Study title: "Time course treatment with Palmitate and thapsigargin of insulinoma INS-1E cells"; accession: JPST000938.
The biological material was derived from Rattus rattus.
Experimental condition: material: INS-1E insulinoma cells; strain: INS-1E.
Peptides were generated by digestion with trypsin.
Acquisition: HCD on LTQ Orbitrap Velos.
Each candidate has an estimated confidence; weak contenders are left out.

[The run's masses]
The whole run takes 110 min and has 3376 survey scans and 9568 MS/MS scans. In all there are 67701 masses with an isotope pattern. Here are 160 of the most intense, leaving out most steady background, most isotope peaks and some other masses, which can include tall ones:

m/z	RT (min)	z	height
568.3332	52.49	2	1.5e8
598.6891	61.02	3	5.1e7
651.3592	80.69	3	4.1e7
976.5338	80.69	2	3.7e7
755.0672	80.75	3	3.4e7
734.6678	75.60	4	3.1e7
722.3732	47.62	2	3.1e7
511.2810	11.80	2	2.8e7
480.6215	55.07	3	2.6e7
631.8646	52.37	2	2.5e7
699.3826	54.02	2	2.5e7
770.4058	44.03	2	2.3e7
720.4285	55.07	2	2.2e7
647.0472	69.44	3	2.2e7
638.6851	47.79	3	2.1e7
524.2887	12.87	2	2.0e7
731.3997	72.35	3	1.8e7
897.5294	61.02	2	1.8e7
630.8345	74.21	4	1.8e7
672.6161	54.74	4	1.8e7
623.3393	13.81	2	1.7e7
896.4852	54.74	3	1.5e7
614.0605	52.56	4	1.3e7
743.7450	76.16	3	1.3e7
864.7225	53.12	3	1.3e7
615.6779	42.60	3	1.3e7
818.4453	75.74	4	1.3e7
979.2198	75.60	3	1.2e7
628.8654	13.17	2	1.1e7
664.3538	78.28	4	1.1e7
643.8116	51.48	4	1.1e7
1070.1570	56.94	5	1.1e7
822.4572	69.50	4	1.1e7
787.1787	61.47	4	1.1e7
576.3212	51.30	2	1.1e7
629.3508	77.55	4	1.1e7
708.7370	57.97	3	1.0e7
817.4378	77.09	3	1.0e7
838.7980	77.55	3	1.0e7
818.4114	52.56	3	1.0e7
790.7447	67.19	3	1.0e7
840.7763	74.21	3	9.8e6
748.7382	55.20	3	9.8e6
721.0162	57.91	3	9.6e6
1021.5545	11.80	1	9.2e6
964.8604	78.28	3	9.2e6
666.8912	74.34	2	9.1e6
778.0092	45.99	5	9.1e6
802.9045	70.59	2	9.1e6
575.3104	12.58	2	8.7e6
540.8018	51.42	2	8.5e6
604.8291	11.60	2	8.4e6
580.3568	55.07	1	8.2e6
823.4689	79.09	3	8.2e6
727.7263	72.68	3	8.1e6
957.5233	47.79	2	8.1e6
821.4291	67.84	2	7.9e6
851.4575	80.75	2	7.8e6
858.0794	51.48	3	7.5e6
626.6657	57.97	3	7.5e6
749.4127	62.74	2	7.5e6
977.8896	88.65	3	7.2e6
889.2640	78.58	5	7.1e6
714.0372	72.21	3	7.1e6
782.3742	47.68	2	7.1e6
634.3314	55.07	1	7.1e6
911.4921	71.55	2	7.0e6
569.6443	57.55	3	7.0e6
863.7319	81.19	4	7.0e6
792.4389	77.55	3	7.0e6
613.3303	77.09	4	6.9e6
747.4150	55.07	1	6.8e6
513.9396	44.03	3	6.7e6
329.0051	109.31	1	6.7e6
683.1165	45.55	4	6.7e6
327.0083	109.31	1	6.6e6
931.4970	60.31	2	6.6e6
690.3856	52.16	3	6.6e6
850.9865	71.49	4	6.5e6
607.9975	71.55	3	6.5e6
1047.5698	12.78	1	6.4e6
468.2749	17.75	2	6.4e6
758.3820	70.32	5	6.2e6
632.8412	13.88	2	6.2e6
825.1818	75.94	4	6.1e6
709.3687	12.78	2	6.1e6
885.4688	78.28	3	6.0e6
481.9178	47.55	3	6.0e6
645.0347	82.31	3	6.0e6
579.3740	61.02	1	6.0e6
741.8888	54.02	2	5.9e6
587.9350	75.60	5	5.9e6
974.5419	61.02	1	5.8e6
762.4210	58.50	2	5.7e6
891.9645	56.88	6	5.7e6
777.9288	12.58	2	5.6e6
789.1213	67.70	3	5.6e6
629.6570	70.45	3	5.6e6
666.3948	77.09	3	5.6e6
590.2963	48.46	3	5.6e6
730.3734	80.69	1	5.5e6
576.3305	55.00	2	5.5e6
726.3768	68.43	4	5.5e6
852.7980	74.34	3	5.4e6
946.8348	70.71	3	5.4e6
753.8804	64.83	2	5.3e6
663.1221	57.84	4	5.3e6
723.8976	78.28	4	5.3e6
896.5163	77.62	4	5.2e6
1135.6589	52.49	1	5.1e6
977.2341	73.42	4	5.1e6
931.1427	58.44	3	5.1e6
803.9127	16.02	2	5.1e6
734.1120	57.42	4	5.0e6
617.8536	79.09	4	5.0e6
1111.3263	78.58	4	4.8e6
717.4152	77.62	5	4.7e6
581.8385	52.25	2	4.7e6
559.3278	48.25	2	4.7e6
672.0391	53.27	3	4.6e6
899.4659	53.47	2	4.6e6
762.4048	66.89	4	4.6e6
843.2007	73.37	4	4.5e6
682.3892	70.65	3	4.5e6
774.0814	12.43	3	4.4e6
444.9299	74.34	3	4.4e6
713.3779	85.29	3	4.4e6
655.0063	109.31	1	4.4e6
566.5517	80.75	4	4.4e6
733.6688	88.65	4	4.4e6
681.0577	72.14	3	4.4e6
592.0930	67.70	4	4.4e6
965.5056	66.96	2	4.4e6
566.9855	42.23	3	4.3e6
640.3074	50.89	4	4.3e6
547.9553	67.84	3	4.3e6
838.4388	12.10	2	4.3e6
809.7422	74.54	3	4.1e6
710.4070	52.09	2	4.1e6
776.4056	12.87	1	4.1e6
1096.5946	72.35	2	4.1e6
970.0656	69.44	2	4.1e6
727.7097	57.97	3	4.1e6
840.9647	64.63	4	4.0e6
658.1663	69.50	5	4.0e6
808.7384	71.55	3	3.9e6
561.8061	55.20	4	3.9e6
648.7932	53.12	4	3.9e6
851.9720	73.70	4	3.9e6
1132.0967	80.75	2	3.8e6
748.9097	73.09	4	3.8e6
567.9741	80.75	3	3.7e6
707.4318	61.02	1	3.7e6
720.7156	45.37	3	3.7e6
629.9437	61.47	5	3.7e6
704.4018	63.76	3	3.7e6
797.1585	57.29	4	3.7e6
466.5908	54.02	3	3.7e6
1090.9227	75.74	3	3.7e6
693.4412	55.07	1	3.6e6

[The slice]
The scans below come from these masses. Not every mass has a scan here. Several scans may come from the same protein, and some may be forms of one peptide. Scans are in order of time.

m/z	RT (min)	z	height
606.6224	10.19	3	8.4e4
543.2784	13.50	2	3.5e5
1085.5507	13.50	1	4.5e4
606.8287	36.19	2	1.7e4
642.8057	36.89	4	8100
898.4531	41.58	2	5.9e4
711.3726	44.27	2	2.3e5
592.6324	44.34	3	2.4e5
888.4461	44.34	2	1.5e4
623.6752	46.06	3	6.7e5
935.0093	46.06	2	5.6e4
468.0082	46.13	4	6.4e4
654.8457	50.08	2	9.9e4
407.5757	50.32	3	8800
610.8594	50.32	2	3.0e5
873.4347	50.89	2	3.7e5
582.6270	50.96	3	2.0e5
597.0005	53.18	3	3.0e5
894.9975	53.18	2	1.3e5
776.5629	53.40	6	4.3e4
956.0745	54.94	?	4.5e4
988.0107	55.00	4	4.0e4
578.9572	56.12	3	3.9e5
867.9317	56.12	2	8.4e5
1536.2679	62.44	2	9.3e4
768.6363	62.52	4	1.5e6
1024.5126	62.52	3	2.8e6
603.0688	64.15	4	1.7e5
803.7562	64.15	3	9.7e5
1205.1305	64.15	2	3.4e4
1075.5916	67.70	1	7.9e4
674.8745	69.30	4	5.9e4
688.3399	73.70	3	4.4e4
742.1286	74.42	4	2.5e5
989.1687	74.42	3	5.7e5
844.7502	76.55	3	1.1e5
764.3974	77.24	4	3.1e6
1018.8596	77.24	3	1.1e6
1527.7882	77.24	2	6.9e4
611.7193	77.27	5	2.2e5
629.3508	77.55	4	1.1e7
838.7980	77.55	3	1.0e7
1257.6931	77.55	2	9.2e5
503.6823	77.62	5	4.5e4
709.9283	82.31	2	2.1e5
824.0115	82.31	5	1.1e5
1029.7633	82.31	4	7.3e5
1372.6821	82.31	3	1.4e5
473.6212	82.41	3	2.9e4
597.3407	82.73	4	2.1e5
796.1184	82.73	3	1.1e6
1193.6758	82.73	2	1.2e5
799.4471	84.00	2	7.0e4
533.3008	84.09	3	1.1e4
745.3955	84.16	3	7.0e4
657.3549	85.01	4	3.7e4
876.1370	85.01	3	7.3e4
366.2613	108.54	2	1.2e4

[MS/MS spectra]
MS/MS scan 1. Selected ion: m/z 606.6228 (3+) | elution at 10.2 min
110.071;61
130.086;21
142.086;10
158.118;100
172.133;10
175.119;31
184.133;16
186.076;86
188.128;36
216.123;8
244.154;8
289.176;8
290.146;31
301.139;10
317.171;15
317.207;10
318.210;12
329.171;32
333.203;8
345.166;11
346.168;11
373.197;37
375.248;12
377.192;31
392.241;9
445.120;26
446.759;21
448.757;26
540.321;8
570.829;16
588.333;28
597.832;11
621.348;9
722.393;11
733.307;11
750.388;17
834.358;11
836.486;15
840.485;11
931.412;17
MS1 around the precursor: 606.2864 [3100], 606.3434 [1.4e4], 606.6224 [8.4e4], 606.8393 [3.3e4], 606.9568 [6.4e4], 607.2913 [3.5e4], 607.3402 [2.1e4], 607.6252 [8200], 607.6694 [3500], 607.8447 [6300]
Top candidate: (itraq8)-SATGEHPTAQEDDR - 0.99
Source protein: Zinc finger protein 618 (Zfp618, A0ABK0LRP2, Rattus norvegicus)
Assignments:
110.071  H immonium
175.119  y1
290.146  y2
392.241  b1
621.348  b4
722.393  a5
733.307  y6
750.388  b5
834.358  y7
931.412  y8

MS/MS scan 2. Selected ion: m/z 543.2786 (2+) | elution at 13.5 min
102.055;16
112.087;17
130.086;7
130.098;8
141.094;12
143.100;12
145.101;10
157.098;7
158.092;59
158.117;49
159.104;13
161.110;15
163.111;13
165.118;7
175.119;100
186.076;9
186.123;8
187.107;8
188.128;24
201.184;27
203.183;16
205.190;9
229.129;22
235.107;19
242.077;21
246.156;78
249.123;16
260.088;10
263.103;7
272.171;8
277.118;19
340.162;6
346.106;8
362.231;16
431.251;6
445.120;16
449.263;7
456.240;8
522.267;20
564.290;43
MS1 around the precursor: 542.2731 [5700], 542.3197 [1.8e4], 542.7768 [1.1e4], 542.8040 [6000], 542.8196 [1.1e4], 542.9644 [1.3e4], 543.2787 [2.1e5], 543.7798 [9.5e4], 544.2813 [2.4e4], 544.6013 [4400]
Top candidate: (itraq8)-GSDFEAR - 0.85
Source protein: Peroxisomal acyl-coenzyme A oxidase 3 (Acox3, Q63448, Rattus norvegicus)
Assignments:
102.055  E immonium
112.087  R-NH3 immonium
158.092  y1-NH3
175.119  y1
229.129  y2-NH3
235.107  int. DF-CO
246.156  y2
249.123  int. FE-CO
263.103  int. DF
277.118  int. FE
362.231  b1
431.251  b2-H2O
449.263  b2
522.267  y4
564.290  b3

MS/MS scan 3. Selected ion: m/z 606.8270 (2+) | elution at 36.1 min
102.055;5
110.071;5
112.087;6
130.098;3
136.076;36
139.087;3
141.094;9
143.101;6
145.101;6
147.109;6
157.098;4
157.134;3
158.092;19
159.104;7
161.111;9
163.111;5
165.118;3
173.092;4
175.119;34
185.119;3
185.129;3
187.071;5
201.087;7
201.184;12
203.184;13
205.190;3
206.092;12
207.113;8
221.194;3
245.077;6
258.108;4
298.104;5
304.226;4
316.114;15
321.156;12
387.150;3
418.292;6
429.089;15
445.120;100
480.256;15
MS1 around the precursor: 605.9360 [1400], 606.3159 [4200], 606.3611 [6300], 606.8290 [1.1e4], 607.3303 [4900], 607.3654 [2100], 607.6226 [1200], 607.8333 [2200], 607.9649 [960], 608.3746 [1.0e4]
Top candidate: (itraq8)-IAEDAAYR - 0.75
Source protein: Myelin transcription factor 1-like protein (Myt1l, P70475, Rattus norvegicus), if the peptide is right
Assignments:
102.055  E immonium
112.087  R-NH3 immonium
136.076  Y immonium
158.092  y1-NH3
175.119  y1
258.108  int. DAA
298.104  int. AED-H2O
316.114  int. AED
321.156  y2-NH3
387.150  int. AEDA
418.292  b1
480.256  y4

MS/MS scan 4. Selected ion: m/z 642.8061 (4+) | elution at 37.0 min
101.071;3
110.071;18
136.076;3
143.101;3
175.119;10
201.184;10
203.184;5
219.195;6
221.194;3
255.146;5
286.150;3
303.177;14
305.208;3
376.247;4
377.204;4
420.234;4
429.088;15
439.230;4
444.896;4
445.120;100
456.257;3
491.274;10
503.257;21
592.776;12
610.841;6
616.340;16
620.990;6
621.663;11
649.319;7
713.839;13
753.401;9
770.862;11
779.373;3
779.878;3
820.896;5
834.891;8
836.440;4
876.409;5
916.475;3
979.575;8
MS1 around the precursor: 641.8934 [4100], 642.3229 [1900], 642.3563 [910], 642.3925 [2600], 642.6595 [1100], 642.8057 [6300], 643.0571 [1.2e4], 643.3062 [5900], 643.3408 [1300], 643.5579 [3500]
Top candidate: (itraq8)-ADSYDRGDLENQM(ox)HIAEQR - 0.99
Source protein: E3 ubiquitin-protein ligase ARIH2 (Arih2, A0A8I6A0Y1, Rattus norvegicus)
Assignments:
101.071  Q immonium
110.071  H immonium
136.076  Y immonium
175.119  y1
286.150  y2-NH3
303.177  y2
305.208  intact tag
376.247  b1
377.204  y6^2
491.274  b2
503.257  y4
592.776  b8^2
616.340  y5
649.319  b9^2
713.839  b10^2
753.401  y6
770.862  b11^2
834.891  b12^2
836.440  y7-CH4SO

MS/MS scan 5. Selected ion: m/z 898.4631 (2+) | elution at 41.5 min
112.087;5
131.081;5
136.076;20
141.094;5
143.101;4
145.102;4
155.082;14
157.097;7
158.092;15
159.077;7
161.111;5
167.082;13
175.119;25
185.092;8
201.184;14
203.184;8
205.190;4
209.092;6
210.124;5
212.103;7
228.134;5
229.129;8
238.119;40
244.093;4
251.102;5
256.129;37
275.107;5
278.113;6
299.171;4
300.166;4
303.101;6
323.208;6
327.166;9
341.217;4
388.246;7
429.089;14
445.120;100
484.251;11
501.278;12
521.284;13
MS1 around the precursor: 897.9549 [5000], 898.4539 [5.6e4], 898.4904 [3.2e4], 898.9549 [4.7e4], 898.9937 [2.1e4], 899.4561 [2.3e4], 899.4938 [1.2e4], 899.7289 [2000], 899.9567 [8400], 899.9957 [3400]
Top candidate: (itraq8)-TDYNEPGTIPSAAR - 0.60
Source protein: Spen family transcriptional repressor (Spen, F1M816, Rattus norvegicus), if the peptide is right
Assignments:
112.087  R-NH3 immonium
136.076  Y immonium
158.092  y1-NH3
175.119  y1
229.129  y2-NH3
238.119  int. PGT-H2O
256.129  int. PGT
300.166  y3-NH3
327.166  int. PSAA
484.251  y5-NH3
501.278  y5
521.284  b2

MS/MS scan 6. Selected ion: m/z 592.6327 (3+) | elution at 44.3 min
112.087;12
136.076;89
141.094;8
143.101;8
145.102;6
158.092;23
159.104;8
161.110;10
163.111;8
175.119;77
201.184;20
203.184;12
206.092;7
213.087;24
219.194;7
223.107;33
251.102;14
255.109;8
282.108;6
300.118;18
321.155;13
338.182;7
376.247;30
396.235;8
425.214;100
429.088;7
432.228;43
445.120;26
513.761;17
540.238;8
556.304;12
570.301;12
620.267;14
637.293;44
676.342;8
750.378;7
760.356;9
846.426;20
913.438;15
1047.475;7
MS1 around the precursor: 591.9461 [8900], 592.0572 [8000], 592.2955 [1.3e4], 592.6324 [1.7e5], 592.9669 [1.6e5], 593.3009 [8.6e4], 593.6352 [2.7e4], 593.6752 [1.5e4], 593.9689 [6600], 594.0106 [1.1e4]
Top candidate: (itraq8)-ATDRDYIPDSYR - 0.99
Source protein: Proline-rich coiled-coil 2B (Prrc2b, D3ZZ51, Rattus norvegicus)
Assignments:
112.087  R-NH3 immonium
136.076  Y immonium
158.092  y1-NH3
175.119  y1
213.087  int. PD
223.107  int. SY-CO
251.102  int. SY
282.108  int. PDS-H2O
300.118  int. PDS
321.155  y2-NH3
338.182  y2
376.247  b1
425.214  y3
432.228  b5^2
513.761  b6^2
540.238  y4
570.301  b7^2
620.267  y5-NH3
637.293  y5
676.342  b9^2
750.378  y6
846.426  b5-NH3
913.438  y7

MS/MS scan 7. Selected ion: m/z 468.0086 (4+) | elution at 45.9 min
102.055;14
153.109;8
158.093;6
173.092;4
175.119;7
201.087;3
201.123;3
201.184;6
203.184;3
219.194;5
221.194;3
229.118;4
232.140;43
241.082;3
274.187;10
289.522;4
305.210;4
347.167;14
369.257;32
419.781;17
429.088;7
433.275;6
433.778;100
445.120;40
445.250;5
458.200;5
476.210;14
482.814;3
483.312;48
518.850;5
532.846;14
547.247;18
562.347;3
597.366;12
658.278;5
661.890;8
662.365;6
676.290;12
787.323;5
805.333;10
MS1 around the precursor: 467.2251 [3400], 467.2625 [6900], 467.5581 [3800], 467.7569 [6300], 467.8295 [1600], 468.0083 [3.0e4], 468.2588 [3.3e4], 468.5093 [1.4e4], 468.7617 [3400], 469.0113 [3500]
Top candidate: (itraq8)-K(itraq8)EVVEEAEN(deam)GR - 0.99
Source protein: Prothymosin alpha (Ptma, P06302, Rattus norvegicus)
Assignments:
102.055  E immonium
158.093  y1-NH3
173.092  int. EA-CO
175.119  y1
201.087  int. EA
201.123  int. EV-CO
229.118  int. EV
232.140  y2
305.210  intact tag
347.167  y3
369.257  b1^2
433.778  b2^2
458.200  y4-H2O
476.210  y4
483.312  b3^2
532.846  b4^2
547.247  y5
597.366  b5^2
658.278  y6-H2O
661.890  b6^2
676.290  y6
787.323  y7-H2O
805.333  y7

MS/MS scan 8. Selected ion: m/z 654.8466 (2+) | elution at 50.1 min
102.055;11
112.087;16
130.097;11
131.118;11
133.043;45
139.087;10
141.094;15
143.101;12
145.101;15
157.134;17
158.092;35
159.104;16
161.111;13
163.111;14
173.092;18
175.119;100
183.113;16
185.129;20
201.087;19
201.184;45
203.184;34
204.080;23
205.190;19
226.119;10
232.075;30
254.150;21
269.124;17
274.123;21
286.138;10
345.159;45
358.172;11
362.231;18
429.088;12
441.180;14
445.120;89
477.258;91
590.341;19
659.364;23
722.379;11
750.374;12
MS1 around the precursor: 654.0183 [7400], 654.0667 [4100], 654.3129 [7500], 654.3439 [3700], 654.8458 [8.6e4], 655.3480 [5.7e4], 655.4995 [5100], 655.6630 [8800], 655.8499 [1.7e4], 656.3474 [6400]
Top candidate: (itraq8)-GDLC(cam)ALAER - 0.99
Source protein: Biogenesis of lysosome-related organelles complex 1 subunit 3 (Bloc1s3, D4A3V6, Rattus norvegicus)
Assignments:
102.055  E immonium
112.087  R-NH3 immonium
133.043  C(cam) immonium
158.092  y1-NH3
175.119  y1
345.159  int. LC(cam)A
358.172  y3-NH3
362.231  b1
477.258  b2
590.341  b3
722.379  a4
750.374  b4

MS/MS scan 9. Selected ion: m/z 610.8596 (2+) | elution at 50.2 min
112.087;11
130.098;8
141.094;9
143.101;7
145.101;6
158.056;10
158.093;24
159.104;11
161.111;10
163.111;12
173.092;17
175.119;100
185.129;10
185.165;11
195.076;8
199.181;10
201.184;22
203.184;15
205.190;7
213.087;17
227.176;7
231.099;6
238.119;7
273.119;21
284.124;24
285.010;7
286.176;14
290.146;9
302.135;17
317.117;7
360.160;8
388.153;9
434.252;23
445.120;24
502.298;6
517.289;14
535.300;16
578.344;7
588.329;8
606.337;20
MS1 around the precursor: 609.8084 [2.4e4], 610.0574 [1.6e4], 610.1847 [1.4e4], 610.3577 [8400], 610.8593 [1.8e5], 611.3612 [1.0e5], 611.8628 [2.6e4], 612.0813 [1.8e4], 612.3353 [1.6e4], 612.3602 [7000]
Top candidate: (itraq8)-ETALLVDR - 0.99
Source protein: Cleavage stimulation factor subunit 3 (Cstf3, F1M4W7, Rattus norvegicus)
Assignments:
112.087  R-NH3 immonium
158.093  y1-NH3
173.092  int. TA
175.119  y1
185.129  int. AL
199.181  int. LL-CO
227.176  int. LL
273.119  y2-NH3
286.176  int. TAL
290.146  y2
434.252  b1
502.298  y4
517.289  b2-H2O
535.300  b2
578.344  a3
588.329  b3-H2O
606.337  b3

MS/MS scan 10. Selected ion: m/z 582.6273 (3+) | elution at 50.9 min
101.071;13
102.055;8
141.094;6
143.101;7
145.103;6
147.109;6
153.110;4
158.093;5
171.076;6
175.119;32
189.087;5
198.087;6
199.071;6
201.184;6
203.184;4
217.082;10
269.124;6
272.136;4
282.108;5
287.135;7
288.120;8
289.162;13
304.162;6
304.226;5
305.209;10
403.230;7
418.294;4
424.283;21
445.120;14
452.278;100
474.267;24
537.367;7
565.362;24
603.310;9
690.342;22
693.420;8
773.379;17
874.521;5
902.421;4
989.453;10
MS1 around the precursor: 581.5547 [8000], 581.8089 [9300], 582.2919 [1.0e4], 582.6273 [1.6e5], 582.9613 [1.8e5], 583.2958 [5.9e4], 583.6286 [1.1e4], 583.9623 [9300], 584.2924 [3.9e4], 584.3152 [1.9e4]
Top candidate: (itraq8)-FIQSEM(ox)SEAVER - 0.99
Source protein: Proline-rich coiled-coil 2B (Prrc2b, D3ZZ51, Rattus norvegicus)
Assignments:
101.071  Q immonium
102.055  E immonium
158.093  y1-NH3
175.119  y1
189.087  int. SE-CO
199.071  int. SE-H2O
217.082  int. SE
287.135  y2-NH3
288.120  int. SEA
304.162  y2
305.209  intact tag
403.230  y3
424.283  a1
452.278  b1
474.267  y4
537.367  a2
565.362  b2
603.310  y5
690.342  y6
693.420  b3
773.379  y7-CH4SO
902.421  y8-CH4SO
989.453  y9-CH4SO

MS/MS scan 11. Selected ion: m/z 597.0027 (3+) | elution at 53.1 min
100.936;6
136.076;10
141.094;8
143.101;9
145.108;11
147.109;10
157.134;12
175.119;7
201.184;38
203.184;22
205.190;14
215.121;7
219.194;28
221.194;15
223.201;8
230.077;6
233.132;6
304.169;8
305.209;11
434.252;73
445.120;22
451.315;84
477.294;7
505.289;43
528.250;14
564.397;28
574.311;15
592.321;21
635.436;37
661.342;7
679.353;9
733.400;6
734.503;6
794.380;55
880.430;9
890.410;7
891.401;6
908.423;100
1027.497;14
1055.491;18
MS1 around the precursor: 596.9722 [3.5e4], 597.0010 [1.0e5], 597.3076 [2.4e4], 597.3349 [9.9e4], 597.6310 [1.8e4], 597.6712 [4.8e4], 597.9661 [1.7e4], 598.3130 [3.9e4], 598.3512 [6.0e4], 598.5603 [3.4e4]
Top candidate: (itraq8)-EASSDNFVAIK(itraq8) - 0.99
Source protein: UBX domain-containing protein 4 (Ubxn4, Q5HZY0, Rattus norvegicus)
Assignments:
230.077  int. DN
305.209  intact tag
434.252  b1
451.315  y1
477.294  a2
505.289  b2
564.397  y2
574.311  b3-H2O
592.321  b3
635.436  y3
661.342  b4-H2O
679.353  b4
734.503  y4
794.380  b5
880.430  a6
890.410  b6-H2O
891.401  b6-NH3
908.423  b6
1027.497  a7
1055.491  b7

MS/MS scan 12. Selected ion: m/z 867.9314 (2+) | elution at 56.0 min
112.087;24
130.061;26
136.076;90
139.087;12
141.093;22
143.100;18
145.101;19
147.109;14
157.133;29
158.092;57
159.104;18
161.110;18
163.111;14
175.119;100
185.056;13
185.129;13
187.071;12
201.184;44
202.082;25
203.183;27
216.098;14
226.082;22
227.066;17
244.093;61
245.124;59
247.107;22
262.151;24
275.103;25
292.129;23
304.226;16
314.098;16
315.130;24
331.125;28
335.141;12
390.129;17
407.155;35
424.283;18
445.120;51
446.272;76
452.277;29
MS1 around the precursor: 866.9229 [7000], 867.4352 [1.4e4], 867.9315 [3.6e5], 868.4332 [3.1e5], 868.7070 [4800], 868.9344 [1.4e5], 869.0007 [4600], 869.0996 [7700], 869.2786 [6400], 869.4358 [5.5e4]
Top candidate: (itraq8)-FTSNEYQDALSR - 0.90
Source protein: N-acetylgalactosamine-6-sulfatase (Galns, Q32KJ6, Rattus norvegicus)
Assignments:
112.087  R-NH3 immonium
136.076  Y immonium
158.092  y1-NH3
175.119  y1
245.124  y2-NH3
262.151  y2
315.130  int. QDA
331.125  int. SNE
407.155  int. NEY
424.283  a1
446.272  y4
452.277  b1

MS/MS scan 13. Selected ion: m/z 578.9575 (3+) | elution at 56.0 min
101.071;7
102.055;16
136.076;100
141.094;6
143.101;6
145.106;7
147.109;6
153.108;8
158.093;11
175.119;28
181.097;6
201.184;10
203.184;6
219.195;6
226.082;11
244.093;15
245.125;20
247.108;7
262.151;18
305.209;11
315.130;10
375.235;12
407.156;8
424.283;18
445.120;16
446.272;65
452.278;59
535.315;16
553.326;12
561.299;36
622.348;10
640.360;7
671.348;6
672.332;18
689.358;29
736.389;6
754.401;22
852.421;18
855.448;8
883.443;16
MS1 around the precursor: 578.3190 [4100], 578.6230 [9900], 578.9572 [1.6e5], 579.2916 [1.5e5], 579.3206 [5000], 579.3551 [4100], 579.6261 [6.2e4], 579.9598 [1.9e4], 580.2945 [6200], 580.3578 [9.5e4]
The same neutral mass as scan 12, in a different charge state and at about the same time. The peaks in common include that scan's b1, y1, y2 and y4.
Top candidate: (itraq8)-FTSNEYQDALSR - 0.99
Source protein: N-acetylgalactosamine-6-sulfatase (Galns, Q32KJ6, Rattus norvegicus)
Assignments:
101.071  Q immonium
102.055  E immonium
136.076  Y immonium
158.093  y1-NH3
175.119  y1
226.082  int. NE-H2O
244.093  int. NE
245.125  y2-NH3
262.151  y2
305.209  intact tag
315.130  int. QDA
375.235  y3
407.156  int. NEY
424.283  a1
446.272  y4
452.278  b1
535.315  b2-H2O
553.326  b2
561.299  y5
622.348  b3-H2O
640.360  b3
671.348  y6-H2O
672.332  y6-NH3
689.358  y6
736.389  b4-H2O
754.401  b4
852.421  y7
855.448  a5
883.443  b5

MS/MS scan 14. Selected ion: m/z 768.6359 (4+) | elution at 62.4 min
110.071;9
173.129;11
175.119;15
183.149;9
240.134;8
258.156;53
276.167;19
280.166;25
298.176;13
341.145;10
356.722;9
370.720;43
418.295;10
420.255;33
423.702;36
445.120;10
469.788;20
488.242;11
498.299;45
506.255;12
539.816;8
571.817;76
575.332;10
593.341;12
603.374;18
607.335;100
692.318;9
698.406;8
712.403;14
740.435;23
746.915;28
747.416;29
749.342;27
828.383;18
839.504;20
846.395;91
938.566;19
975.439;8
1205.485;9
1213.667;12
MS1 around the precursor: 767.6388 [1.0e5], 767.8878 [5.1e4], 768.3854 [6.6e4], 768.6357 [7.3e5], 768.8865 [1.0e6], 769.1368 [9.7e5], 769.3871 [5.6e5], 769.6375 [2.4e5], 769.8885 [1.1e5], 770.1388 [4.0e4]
Top candidate: (itraq8)-LGQHVVGM(ox)APLSVGSLDDEPGGETETR - 0.99
Source protein: Elongation factor Ts, mitochondrial (Tsfm, Q9QYU2, Rattus norvegicus)
Assignments:
110.071  H immonium
175.119  y1
258.156  y2-H2O
276.167  y2
280.166  int. PLS-H2O
298.176  int. PLS
341.145  int. EPGG
370.720  b4^2
418.295  b1
420.255  b5^2
423.702  y8^2
469.788  b6^2
488.242  y4-H2O
498.299  b7^2
506.255  y4
571.817  b8^2
603.374  b3
607.335  b9^2
692.318  y6
712.403  b11^2
740.435  b4
746.915  b12-H2O^2
747.416  b12-NH3^2
749.342  y7
828.383  y8-H2O
839.504  b5
846.395  y8
938.566  b6
975.439  y9
1205.485  y11
1213.667  b9

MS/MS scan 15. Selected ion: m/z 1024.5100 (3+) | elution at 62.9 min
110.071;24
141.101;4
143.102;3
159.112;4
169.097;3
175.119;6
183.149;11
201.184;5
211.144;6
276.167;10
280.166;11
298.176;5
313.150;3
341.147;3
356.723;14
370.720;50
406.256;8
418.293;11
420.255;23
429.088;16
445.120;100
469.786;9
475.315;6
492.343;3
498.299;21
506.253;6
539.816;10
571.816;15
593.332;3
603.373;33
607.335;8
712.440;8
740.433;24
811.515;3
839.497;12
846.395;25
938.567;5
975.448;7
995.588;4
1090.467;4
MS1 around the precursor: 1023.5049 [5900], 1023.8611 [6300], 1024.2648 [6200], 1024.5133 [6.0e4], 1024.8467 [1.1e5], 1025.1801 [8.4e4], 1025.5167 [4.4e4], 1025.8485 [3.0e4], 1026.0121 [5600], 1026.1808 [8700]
The same neutral mass as scan 14, in a different charge state and at about the same time. The peaks in common include that scan's b7^2, b8^2, b9^2, y1, y2, y4, y8 and y9.
Top candidate: (itraq8)-LGQHVVGM(ox)APLSVGSLDDEPGGETETR - 0.99
Source protein: Elongation factor Ts, mitochondrial (Tsfm, Q9QYU2, Rattus norvegicus)
Assignments:
110.071  H immonium
141.101  int. AP-CO
169.097  int. AP
175.119  y1
183.149  int. PL-CO
211.144  int. PL
276.167  y2
280.166  int. PLS-H2O
298.176  int. PLS
341.147  int. EPGG
370.720  b4^2
418.293  b1
420.255  b5^2
469.786  b6^2
475.315  b2
498.299  b7^2
506.253  y4
571.816  b8^2
603.373  b3
607.335  b9^2
712.440  a4
740.433  b4
811.515  a5
839.497  b5
846.395  y8
938.567  b6
975.448  y9
995.588  b7
1090.467  y10

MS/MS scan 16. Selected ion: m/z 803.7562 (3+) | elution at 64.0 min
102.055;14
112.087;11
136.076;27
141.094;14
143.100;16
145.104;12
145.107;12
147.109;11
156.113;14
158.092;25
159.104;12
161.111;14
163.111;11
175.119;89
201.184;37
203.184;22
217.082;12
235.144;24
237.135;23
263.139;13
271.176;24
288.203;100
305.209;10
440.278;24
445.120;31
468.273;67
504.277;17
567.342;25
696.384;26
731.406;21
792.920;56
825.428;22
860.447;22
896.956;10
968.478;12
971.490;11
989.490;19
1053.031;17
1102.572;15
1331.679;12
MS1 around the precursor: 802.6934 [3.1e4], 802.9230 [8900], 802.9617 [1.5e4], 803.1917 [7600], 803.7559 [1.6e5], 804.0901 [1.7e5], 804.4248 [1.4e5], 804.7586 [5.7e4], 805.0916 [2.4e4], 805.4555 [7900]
Top candidate: (itraq8)-YVEEPRTQLEENISELR - 0.99
Source protein: MICOS complex subunit (Apoo, M0R7V3, Rattus norvegicus)
Assignments:
102.055  E immonium
112.087  R-NH3 immonium
136.076  Y immonium
158.092  y1-NH3
175.119  y1
217.082  int. SE
271.176  y2-NH3
288.203  y2
305.209  intact tag
440.278  a1
468.273  b1
504.277  y4
567.342  b2
696.384  b3
731.406  y6
792.920  y13^2
825.428  b4
860.447  y7
896.956  b12^2
971.490  y16^2
989.490  y8
1102.572  y9
1331.679  y11

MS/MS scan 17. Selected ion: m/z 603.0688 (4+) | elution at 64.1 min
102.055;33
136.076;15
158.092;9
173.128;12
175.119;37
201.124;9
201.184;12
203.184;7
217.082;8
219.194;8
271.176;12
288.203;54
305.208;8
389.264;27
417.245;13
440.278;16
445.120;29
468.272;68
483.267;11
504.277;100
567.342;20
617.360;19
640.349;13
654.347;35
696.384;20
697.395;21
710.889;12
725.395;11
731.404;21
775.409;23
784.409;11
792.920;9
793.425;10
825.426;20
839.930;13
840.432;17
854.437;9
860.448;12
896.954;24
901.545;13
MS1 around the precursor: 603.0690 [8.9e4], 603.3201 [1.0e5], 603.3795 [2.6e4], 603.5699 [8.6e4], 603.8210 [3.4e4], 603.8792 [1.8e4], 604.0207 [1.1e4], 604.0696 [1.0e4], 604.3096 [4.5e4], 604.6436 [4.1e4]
The same neutral mass as scan 16, at another charge and at about the same time. The peaks in common include scan 16's b4, b12^2, y1, y2, y4, y6, y7 and y13^2.
Top candidate: (itraq8)-YVEEPRTQLEENISELR - 0.99
Source protein: MICOS complex subunit (Apoo, M0R7V3, Rattus norvegicus)
Assignments:
102.055  E immonium
136.076  Y immonium
158.092  y1-NH3
173.128  int. IS-CO
175.119  y1
201.124  int. IS
217.082  int. SE
271.176  y2-NH3
288.203  y2
305.208  intact tag
417.245  y3
440.278  a1
468.272  b1
483.267  int. PRTQ
504.277  y4
567.342  b2
617.360  y5
654.347  b8^2
696.384  b3
710.889  b9^2
725.395  int. PRTQLE
731.404  y6
775.409  b10^2
784.409  y13-NH3^2
792.920  y13^2
793.425  y13^2 M+1
825.426  b4
839.930  b11^2
840.432  b11^2 M+1
860.448  y7
896.954  b12^2

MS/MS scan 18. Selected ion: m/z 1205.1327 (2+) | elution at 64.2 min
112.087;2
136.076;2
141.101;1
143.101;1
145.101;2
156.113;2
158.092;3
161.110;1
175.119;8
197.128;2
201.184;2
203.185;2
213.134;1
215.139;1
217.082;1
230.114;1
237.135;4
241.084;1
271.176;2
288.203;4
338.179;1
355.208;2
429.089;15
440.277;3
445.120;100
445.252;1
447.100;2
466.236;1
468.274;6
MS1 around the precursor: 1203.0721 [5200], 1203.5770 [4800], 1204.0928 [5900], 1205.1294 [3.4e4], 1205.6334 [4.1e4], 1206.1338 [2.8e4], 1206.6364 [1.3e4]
Same neutral mass as scan 16, at another charge and at about the same time. The peaks in common include scan 16's b1, y1 and y2.
Top candidate: (itraq8)-YVEEPRTQLEENISELR - 0.60
Source protein: MICOS complex subunit (Apoo, M0R7V3, Rattus norvegicus), if the peptide is right
Assignments:
112.087  R-NH3 immonium
136.076  Y immonium
158.092  y1-NH3
175.119  y1
271.176  y2-NH3
288.203  y2
440.277  a1
468.274  b1

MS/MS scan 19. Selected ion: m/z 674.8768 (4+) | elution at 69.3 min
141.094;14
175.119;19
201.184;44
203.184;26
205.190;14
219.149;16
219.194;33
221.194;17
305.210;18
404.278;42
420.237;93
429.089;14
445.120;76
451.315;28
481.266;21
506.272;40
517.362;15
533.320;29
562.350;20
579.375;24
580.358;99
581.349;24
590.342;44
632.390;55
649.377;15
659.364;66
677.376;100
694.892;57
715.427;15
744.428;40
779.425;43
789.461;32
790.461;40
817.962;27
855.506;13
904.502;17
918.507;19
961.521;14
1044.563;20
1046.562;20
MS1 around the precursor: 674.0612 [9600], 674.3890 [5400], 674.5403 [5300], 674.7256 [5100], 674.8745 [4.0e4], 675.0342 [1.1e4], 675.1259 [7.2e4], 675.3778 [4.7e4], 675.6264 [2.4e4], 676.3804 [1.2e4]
Top candidate: (itraq8)-DLGSLNGTFVNDVRIPDQK(itraq8) - 0.99
Source protein: Centrosomal protein 170B (Cep170b, D4A1G8, Rattus norvegicus)
Assignments:
305.210  intact tag
420.237  b1
451.315  y1
533.320  b2
562.350  a3
579.375  y2
580.358  y7^2
590.342  b3
649.377  a4
659.364  b4-H2O
677.376  b4
694.892  y9^2
744.428  y10^2
790.461  b5
817.962  y11^2
904.502  b6
961.521  b7
1044.563  b8-H2O

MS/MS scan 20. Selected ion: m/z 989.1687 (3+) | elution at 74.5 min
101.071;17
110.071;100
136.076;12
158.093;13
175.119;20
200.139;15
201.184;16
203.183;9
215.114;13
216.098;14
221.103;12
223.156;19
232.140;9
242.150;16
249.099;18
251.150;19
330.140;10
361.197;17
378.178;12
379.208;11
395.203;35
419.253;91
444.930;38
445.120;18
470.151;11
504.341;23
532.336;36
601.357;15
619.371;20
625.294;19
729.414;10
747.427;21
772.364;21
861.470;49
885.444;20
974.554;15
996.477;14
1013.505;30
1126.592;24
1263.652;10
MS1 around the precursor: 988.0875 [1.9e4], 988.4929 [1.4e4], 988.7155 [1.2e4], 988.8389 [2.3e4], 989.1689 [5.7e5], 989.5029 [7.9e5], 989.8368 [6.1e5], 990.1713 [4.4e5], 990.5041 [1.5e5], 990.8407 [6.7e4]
Top candidate: (itraq8)-NLSQNIQEDDLQHLQLFTEYGR - 0.99
Source protein: Atlastin GTPase 2 (Atl2, A0ABK0L7Q4, Rattus norvegicus)
Assignments:
101.071  Q immonium
110.071  H immonium
136.076  Y immonium
158.093  y1-NH3
175.119  y1
215.114  y2-NH3
216.098  int. SQ
223.156  int. HL-CO
232.140  y2
242.150  int. IQ
251.150  int. HL
330.140  int. SQN
378.178  y3-NH3
379.208  int. LQH
395.203  y3
419.253  b1
504.341  a2
532.336  b2
601.357  b3-H2O
619.371  b3
625.294  y5
729.414  b4-H2O
747.427  b4
772.364  y6
861.470  b5
885.444  y7
974.554  b6
996.477  y16^2
1013.505  y8
1126.592  y9
1263.652  y10

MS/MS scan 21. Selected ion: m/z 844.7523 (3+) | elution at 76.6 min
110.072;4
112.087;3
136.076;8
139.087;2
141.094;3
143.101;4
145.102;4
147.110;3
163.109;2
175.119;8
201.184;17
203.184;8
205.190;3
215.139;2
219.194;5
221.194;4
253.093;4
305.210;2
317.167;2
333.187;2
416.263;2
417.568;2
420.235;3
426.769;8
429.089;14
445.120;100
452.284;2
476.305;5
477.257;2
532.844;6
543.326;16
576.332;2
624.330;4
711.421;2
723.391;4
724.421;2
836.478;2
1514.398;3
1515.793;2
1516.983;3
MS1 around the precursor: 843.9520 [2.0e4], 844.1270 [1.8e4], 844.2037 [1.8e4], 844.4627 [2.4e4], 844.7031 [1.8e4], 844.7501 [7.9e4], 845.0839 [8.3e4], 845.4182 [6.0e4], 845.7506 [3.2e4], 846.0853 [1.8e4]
Top candidate: none found

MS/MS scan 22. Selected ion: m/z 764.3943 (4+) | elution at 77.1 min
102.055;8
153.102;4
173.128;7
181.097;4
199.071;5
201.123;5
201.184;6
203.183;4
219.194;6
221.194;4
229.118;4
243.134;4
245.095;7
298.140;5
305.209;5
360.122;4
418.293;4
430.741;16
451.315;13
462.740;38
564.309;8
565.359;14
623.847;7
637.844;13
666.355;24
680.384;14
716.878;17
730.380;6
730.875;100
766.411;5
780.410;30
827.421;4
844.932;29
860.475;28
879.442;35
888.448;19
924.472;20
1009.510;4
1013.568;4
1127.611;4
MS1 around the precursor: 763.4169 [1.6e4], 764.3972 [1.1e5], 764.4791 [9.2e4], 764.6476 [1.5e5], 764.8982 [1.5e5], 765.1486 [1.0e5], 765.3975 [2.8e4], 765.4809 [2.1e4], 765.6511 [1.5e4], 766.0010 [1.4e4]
Top candidate: (itraq8)-IREYFGGFGEVESIELPM(ox)DNK(itraq8) - 0.99
Source protein: Heterogeneous nuclear ribonucleoprotein D0 (Hnrnpd, Q9JJ54, Rattus norvegicus)
Assignments:
102.055  E immonium
173.128  int. SI-CO
201.123  int. SI
229.118  int. EV
243.134  int. IE
245.095  int. PM(ox)
305.209  intact tag
360.122  int. PM(ox)D
418.293  b1
430.741  y5-CH4SO^2
451.315  y1
462.740  y5^2
564.309  b7^2
565.359  y2
637.844  b8^2
666.355  b9^2
680.384  y3
730.875  b10^2
780.410  b11^2
827.421  y4
844.932  b12^2
860.475  y5-CH4SO
879.442  b13-H2O^2
888.448  b13^2
924.472  y5
1009.510  b15^2
1013.568  b5
1127.611  b7

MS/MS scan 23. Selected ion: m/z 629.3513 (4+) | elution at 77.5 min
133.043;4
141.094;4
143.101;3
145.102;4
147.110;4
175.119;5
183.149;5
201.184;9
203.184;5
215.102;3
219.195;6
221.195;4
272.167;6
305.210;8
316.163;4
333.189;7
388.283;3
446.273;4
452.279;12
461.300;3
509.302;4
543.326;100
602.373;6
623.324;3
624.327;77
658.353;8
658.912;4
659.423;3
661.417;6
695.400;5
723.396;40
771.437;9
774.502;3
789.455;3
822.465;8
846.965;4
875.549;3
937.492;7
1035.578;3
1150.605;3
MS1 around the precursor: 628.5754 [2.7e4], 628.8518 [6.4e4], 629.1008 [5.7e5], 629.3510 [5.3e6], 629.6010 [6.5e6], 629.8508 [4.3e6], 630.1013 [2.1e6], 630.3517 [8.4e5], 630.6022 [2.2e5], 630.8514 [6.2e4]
Top candidate: (itraq8)-FGDVVDC(cam)TLK(itraq8)LDPITGR - 0.99
Source protein: Heterogeneous nuclear ribonucleoprotein D0 (Hnrnpd, Q9JJ54, Rattus norvegicus)
Assignments:
133.043  C(cam) immonium
175.119  y1
215.102  int. DV
272.167  y5^2
305.210  intact tag
316.163  y3-NH3
333.189  y3
446.273  y4
452.279  b1
509.302  b2
543.326  y5
602.373  y8^2
624.327  b3
658.353  y6
658.912  y9^2
659.423  y9^2 M+1
661.417  int. K(itraq8)LD
695.400  a4
723.396  b4
771.437  y7
774.502  int. LK(itraq8)LD
789.455  y11^2
822.465  b5
846.965  y12^2
937.492  b6

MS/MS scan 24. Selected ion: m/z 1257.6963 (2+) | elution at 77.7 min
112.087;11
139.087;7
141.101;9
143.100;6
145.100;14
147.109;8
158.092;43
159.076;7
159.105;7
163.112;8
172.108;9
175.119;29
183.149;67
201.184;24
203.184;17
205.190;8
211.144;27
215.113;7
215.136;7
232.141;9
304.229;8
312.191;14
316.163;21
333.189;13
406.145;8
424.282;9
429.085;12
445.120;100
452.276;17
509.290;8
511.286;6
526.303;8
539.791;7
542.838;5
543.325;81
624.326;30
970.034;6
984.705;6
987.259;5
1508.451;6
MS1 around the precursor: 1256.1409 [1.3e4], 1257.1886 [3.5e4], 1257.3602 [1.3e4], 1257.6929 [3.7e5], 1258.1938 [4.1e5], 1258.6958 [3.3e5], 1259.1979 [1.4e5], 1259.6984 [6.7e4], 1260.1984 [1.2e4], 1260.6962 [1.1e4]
The same neutral mass as scan 23, at another charge and at about the same time. Recurring here: scan 23's b1, b2, b3, y1, y3 and y5.
Top candidate: (itraq8)-FGDVVDC(cam)TLK(itraq8)LDPITGR - 0.90
Source protein: Heterogeneous nuclear ribonucleoprotein D0 (Hnrnpd, Q9JJ54, Rattus norvegicus)
Assignments:
112.087  R-NH3 immonium
158.092  y1-NH3
175.119  y1
215.113  y2-NH3
232.141  y2
312.191  int. PIT
316.163  y3-NH3
333.189  y3
424.282  a1
452.276  b1
509.290  b2
526.303  y5-NH3
543.325  y5
624.326  b3

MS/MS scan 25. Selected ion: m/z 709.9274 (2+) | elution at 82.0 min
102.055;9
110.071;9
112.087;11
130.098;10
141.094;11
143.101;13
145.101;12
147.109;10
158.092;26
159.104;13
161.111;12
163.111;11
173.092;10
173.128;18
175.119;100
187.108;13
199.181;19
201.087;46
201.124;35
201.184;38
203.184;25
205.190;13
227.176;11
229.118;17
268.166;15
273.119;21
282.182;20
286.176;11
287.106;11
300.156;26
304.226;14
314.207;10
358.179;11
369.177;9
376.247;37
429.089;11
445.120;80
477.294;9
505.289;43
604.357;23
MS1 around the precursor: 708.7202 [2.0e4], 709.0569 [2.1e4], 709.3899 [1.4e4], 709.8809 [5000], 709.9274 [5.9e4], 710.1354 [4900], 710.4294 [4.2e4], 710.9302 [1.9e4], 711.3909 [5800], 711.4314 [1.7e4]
Top candidate: (itraq8)-AEVVSLLLDR - 0.90
Source protein: K Homology domain-containing protein (Ankhd1, A0ABK0LAD1, Rattus norvegicus)
Assignments:
102.055  E immonium
112.087  R-NH3 immonium
158.092  y1-NH3
175.119  y1
268.166  int. VVS-H2O
273.119  y2-NH3
286.176  int. VVS
314.207  int. SLL
376.247  b1
477.294  a2
505.289  b2
604.357  b3

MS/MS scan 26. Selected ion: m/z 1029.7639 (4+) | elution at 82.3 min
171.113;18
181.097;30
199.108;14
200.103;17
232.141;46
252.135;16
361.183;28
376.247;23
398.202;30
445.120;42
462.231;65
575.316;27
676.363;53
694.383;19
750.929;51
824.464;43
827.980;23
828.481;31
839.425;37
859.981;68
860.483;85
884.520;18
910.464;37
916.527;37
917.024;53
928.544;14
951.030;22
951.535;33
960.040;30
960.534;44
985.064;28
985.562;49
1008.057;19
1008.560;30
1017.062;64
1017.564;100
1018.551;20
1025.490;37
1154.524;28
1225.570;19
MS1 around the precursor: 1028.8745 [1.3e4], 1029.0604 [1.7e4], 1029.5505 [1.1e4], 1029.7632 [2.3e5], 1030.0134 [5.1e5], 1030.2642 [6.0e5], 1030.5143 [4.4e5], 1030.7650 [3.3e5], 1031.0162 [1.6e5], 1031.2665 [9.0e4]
Top candidate: (itraq8)-AM(ox)AAINERPIIFALSNPTAQAEC(cam)TAEDAYTLTEGR - 0.99
Source protein: Malic enzyme (Me2, A0A0G2K502, Rattus norvegicus)
Assignments:
171.113  int. PT-CO
181.097  y3^2
199.108  int. PT
200.103  int. AQ
232.141  y2
361.183  y3
376.247  b1
398.202  int. PTAQ
462.231  y4
575.316  y5
676.363  y6
694.383  b10^2
750.929  b11^2
824.464  b12^2
828.481  b6-CH4SO
839.425  y7
859.981  b13^2
860.483  b13^2 M+1
910.464  y8
916.527  b14^2
917.024  b14^2 M+1
951.030  b15-H2O^2
951.535  b15-NH3^2
960.040  b15^2
960.534  b15^2 M+1
1008.057  b16-H2O^2
1008.560  b16-H2O^2 M+1
1017.062  b16^2
1017.564  b16^2 M+1
1025.490  y9
1154.524  y10
1225.570  y11

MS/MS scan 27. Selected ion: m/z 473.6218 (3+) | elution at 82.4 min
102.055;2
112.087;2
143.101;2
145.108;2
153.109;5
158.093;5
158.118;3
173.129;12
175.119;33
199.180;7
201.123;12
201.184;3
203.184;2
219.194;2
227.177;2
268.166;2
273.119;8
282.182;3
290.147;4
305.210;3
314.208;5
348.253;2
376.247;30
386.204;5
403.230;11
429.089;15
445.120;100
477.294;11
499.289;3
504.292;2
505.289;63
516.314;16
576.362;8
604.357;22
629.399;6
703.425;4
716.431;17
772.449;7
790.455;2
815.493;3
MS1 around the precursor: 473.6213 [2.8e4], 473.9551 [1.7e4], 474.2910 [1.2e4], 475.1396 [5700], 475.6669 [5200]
The same neutral mass as scan 25, at another charge and at about the same time. Recurring here: scan 25's b1, b2, b3 and y1.
Top candidate: (itraq8)-AEVVSLLLDR - 0.99
Source protein: K Homology domain-containing protein (Ankhd1, A0ABK0LAD1, Rattus norvegicus)
Assignments:
102.055  E immonium
112.087  R-NH3 immonium
158.093  y1-NH3
173.129  int. SL-CO
175.119  y1
199.180  int. LL-CO
201.123  int. SL
227.177  int. LL
273.119  y2-NH3
290.147  y2
305.210  intact tag
314.208  int. SLL
348.253  a1
376.247  b1
386.204  y3-NH3
403.230  y3
477.294  a2
499.289  y4-NH3
505.289  b2
516.314  y4
576.362  a3
604.357  b3
629.399  y5
703.425  b4
716.431  y6
772.449  b5-H2O
790.455  b5
815.493  y7

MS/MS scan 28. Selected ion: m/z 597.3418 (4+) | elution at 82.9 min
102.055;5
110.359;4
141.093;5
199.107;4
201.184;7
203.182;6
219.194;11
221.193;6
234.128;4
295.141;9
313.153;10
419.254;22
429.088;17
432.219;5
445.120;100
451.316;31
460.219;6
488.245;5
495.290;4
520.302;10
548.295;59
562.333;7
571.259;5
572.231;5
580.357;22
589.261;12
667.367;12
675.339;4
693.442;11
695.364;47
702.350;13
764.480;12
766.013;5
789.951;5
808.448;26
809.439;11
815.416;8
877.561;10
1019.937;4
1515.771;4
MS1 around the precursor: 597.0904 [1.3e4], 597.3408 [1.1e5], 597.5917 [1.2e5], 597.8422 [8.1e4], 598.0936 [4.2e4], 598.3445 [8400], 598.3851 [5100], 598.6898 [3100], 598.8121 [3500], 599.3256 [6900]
Top candidate: (itraq8)-NEFIPTNFEILALEK(itraq8) - 0.99
Source protein: Insulin-degrading enzyme (Ide, P35559, Rattus norvegicus)
Assignments:
102.055  E immonium
199.107  int. PT
295.141  int. PTN-H2O
313.153  int. PTN
419.254  b1
451.316  y1
460.219  int. PTNF
520.302  a2
548.295  b2
580.357  y2
589.261  int. PTNFE
667.367  a3
693.442  y3
695.364  b3
702.350  int. PTNFEI
764.480  y4
789.951  y11^2
808.448  b4
809.439  b4 M+1
877.561  y5

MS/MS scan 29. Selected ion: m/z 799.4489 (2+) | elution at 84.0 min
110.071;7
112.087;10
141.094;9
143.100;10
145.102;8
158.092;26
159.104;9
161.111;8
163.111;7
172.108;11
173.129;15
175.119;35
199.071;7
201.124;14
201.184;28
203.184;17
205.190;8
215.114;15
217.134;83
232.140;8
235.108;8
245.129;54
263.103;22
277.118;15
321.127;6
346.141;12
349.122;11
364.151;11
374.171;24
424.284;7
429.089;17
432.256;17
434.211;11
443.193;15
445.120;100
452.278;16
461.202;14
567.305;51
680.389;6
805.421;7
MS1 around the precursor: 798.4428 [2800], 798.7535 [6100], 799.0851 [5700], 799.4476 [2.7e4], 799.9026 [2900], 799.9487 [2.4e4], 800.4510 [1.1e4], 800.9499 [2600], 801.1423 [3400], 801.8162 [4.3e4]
Top candidate: (itraq8)-FDLIPFESLGR - 0.99
Source protein: WWC family member 3 (Wwc3, M0R8P6, Rattus norvegicus)
Assignments:
112.087  R-NH3 immonium
158.092  y1-NH3
175.119  y1
215.114  y2-NH3
232.140  y2
346.141  int. FES-H2O
364.151  int. FES
374.171  int. PFE
424.284  a1
432.256  y4
452.278  b1
461.202  int. PFES
567.305  b2
680.389  b3
805.421  y7

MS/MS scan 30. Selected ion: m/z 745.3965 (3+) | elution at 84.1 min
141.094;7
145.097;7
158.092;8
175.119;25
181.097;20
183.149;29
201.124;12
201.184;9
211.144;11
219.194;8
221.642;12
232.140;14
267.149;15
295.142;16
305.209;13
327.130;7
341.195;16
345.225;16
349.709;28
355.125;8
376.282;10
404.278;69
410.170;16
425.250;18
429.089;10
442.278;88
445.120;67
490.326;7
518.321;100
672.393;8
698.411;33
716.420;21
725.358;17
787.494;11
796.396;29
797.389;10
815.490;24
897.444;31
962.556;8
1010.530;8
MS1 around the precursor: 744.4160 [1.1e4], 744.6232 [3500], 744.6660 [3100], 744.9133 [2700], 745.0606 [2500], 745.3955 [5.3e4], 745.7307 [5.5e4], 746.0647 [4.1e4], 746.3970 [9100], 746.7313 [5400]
Top candidate: (itraq8)-VNPTVFFDITAD(-h2o)GEPLGR - 0.55 / (itraq8)-VNPTVFFDITADGE(-h2o)PLGR - 0.30
These differ only in where the modification sits.
Source protein: Peptidyl-prolyl cis-trans isomerase A (Ppia, P10111, Rattus norvegicus)
Assignments (first sequence):
158.092  y1-NH3
175.119  y1
183.149  int. PL-CO
201.124  int. TV
211.144  int. PL
221.642  y4^2
232.140  y2
267.149  int. FF-CO
295.142  int. FF
305.209  intact tag
327.130  int. TAD(-h2o)G
345.225  y3
355.125  int. AD(-h2o)GE
376.282  a1
404.278  b1
410.170  int. FFD
425.250  y4-NH3
442.278  y4
490.326  a2
518.321  b2
698.411  b4-H2O
716.420  b4
725.358  y7
787.494  a5
796.396  y8
797.389  y8 M+1
815.490  b5
897.444  y9
962.556  b6
1010.530  y10

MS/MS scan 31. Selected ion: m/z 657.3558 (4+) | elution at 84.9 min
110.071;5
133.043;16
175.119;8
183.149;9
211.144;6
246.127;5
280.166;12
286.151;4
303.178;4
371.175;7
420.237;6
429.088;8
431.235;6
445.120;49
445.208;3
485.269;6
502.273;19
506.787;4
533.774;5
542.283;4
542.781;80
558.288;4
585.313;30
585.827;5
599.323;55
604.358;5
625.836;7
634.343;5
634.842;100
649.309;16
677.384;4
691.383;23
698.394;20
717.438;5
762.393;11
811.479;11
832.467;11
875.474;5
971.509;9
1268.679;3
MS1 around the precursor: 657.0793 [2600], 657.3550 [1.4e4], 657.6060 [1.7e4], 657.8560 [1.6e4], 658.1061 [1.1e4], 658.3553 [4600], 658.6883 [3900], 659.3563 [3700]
Top candidate: (itraq8)-DALLDHDLALPLC(cam)LLM(ox)AQQR - 0.99
Source protein: THO complex subunit 2 (Thoc2, A0A0G2K8V3, Rattus norvegicus)
Assignments:
110.071  H immonium
133.043  C(cam) immonium
175.119  y1
183.149  int. LP-CO
211.144  int. LP
286.151  y2-NH3
303.178  y2
371.175  int. PLC(cam)
420.237  b1
431.235  y3
485.269  b6^2
502.273  y4
533.774  b7-H2O^2
542.781  b7^2
585.313  y5-CH4SO
599.323  b8^2
604.358  b3
625.836  b9-H2O^2
634.842  b9^2
649.309  y5
691.383  b10^2
698.394  y6-CH4SO
717.438  b4
762.393  y6
811.479  y7-CH4SO
832.467  b5
875.474  y7
971.509  y8-CH4SO
1268.679  b9

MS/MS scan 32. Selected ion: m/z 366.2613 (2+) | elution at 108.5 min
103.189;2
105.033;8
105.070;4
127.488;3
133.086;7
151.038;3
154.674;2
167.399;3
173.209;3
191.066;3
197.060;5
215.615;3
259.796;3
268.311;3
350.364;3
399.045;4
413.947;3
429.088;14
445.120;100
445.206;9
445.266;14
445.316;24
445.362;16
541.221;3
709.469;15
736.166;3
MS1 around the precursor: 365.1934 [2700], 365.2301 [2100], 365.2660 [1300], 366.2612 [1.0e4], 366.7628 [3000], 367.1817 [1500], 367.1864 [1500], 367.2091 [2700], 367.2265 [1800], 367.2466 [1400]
Top candidate: none found

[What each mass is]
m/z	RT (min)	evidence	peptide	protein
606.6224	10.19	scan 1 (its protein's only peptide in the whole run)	(itraq8)-SATGEHPTAQEDDR	Zfp618 (rests on one peptide)
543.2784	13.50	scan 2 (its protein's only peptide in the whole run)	(itraq8)-GSDFEAR	Acox3 (rests on one peptide)
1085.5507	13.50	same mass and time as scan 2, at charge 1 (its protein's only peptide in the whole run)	(itraq8)-GSDFEAR	Acox3 (rests on one peptide)
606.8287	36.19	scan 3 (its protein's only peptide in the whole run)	(itraq8)-IAEDAAYR (uncertain)	Myt1l, if the peptide is right (rests on one peptide)
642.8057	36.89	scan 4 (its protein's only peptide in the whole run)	(itraq8)-ADSYDRGDLENQM(ox)HIAEQR	Arih2 (rests on one peptide)
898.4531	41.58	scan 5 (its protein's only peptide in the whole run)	(itraq8)-TDYNEPGTIPSAAR (uncertain)	Spen, if the peptide is right (rests on one peptide)
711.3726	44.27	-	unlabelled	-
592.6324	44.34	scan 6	(itraq8)-ATDRDYIPDSYR	Prrc2b
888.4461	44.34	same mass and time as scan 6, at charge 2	(itraq8)-ATDRDYIPDSYR	Prrc2b
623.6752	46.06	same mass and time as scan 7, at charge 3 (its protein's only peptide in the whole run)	(itraq8)-K(itraq8)EVVEEAEN(deam)GR	Ptma (rests on one peptide)
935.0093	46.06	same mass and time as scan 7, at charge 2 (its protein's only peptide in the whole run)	(itraq8)-K(itraq8)EVVEEAEN(deam)GR	Ptma (rests on one peptide)
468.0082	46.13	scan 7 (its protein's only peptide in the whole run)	(itraq8)-K(itraq8)EVVEEAEN(deam)GR	Ptma (rests on one peptide)
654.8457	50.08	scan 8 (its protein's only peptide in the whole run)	(itraq8)-GDLC(cam)ALAER	Bloc1s3 (rests on one peptide)
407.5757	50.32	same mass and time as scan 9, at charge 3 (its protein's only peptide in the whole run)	(itraq8)-ETALLVDR	Cstf3 (rests on one peptide)
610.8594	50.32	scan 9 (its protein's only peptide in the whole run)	(itraq8)-ETALLVDR	Cstf3 (rests on one peptide)
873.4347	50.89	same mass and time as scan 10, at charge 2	(itraq8)-FIQSEM(ox)SEAVER	Prrc2b
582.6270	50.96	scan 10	(itraq8)-FIQSEM(ox)SEAVER	Prrc2b
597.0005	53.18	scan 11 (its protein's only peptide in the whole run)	(itraq8)-EASSDNFVAIK(itraq8)	Ubxn4 (rests on one peptide)
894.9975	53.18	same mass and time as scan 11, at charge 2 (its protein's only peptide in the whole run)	(itraq8)-EASSDNFVAIK(itraq8)	Ubxn4 (rests on one peptide)
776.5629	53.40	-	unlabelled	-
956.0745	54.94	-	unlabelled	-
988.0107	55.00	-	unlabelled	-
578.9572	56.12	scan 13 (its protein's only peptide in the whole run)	(itraq8)-FTSNEYQDALSR	Galns (rests on one peptide)
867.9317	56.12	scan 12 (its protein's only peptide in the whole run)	(itraq8)-FTSNEYQDALSR	Galns (rests on one peptide)
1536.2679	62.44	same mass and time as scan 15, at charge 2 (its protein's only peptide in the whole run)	(itraq8)-LGQHVVGM(ox)APLSVGSLDDEPGGETETR	Tsfm (rests on one peptide)
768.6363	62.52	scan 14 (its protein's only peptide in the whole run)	(itraq8)-LGQHVVGM(ox)APLSVGSLDDEPGGETETR	Tsfm (rests on one peptide)
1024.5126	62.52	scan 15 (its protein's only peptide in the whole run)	(itraq8)-LGQHVVGM(ox)APLSVGSLDDEPGGETETR	Tsfm (rests on one peptide)
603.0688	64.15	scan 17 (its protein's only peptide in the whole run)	(itraq8)-YVEEPRTQLEENISELR	Apoo (rests on one peptide)
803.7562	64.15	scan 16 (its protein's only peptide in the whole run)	(itraq8)-YVEEPRTQLEENISELR	Apoo (rests on one peptide)
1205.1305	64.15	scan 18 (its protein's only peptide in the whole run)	(itraq8)-YVEEPRTQLEENISELR (uncertain)	Apoo, if the peptide is right (rests on one peptide)
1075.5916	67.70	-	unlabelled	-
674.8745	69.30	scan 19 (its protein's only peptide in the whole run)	(itraq8)-DLGSLNGTFVNDVRIPDQK(itraq8)	Cep170b (rests on one peptide)
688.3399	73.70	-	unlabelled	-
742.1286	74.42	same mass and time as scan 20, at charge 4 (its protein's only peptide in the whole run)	(itraq8)-NLSQNIQEDDLQHLQLFTEYGR	Atl2 (rests on one peptide)
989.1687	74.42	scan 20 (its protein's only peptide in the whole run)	(itraq8)-NLSQNIQEDDLQHLQLFTEYGR	Atl2 (rests on one peptide)
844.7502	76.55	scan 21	unlabelled	-
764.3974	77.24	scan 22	(itraq8)-IREYFGGFGEVESIELPM(ox)DNK(itraq8)	Hnrnpd
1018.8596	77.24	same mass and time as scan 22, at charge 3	(itraq8)-IREYFGGFGEVESIELPM(ox)DNK(itraq8)	Hnrnpd
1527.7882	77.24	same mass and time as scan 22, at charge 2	(itraq8)-IREYFGGFGEVESIELPM(ox)DNK(itraq8)	Hnrnpd
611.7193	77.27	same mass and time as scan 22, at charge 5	(itraq8)-IREYFGGFGEVESIELPM(ox)DNK(itraq8)	Hnrnpd
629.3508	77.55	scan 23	(itraq8)-FGDVVDC(cam)TLK(itraq8)LDPITGR	Hnrnpd
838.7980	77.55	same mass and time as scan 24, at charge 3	(itraq8)-FGDVVDC(cam)TLK(itraq8)LDPITGR	Hnrnpd
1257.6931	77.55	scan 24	(itraq8)-FGDVVDC(cam)TLK(itraq8)LDPITGR	Hnrnpd
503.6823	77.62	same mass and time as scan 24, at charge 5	(itraq8)-FGDVVDC(cam)TLK(itraq8)LDPITGR	Hnrnpd
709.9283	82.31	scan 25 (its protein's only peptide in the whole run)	(itraq8)-AEVVSLLLDR	Ankhd1 (rests on one peptide)
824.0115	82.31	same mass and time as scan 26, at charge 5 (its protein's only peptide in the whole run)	(itraq8)-AM(ox)AAINERPIIFALSNPTAQAEC(cam)TAEDAYTLTEGR	Me2 (rests on one peptide)
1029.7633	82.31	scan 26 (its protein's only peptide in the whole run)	(itraq8)-AM(ox)AAINERPIIFALSNPTAQAEC(cam)TAEDAYTLTEGR	Me2 (rests on one peptide)
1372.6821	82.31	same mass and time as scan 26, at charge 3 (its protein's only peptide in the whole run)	(itraq8)-AM(ox)AAINERPIIFALSNPTAQAEC(cam)TAEDAYTLTEGR	Me2 (rests on one peptide)
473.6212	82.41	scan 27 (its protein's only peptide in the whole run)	(itraq8)-AEVVSLLLDR	Ankhd1 (rests on one peptide)
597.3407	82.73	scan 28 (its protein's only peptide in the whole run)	(itraq8)-NEFIPTNFEILALEK(itraq8)	Ide (rests on one peptide)
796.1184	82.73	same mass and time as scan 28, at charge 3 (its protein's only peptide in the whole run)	(itraq8)-NEFIPTNFEILALEK(itraq8)	Ide (rests on one peptide)
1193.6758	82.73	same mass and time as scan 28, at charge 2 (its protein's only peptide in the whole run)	(itraq8)-NEFIPTNFEILALEK(itraq8)	Ide (rests on one peptide)
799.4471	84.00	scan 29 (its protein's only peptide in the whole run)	(itraq8)-FDLIPFESLGR	Wwc3 (rests on one peptide)
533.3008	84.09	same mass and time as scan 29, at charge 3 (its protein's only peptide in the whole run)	(itraq8)-FDLIPFESLGR	Wwc3 (rests on one peptide)
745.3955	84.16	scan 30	(itraq8)-VNPTVFFDITAD(-h2o)GEPLGR (site uncertain)	Ppia
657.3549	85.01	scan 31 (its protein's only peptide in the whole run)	(itraq8)-DALLDHDLALPLC(cam)LLM(ox)AQQR	Thoc2 (rests on one peptide)
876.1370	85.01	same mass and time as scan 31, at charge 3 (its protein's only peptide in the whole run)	(itraq8)-DALLDHDLALPLC(cam)LLM(ox)AQQR	Thoc2 (rests on one peptide)
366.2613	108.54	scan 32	unlabelled	-

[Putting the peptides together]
- Scans 6 and 10: 2 peptides of Proline-rich coiled-coil 2B (Prrc2b, D3ZZ51, Rattus norvegicus). These scans cover residues 493-504 and 1270-1281 of its 2240 residues.
- Scans 22, 23 and 24: 2 peptides of Heterogeneous nuclear ribonucleoprotein D0 (Hnrnpd, Q9JJ54, Rattus norvegicus). These scans cover residues 118-134 and 196-216 of its 353 residues.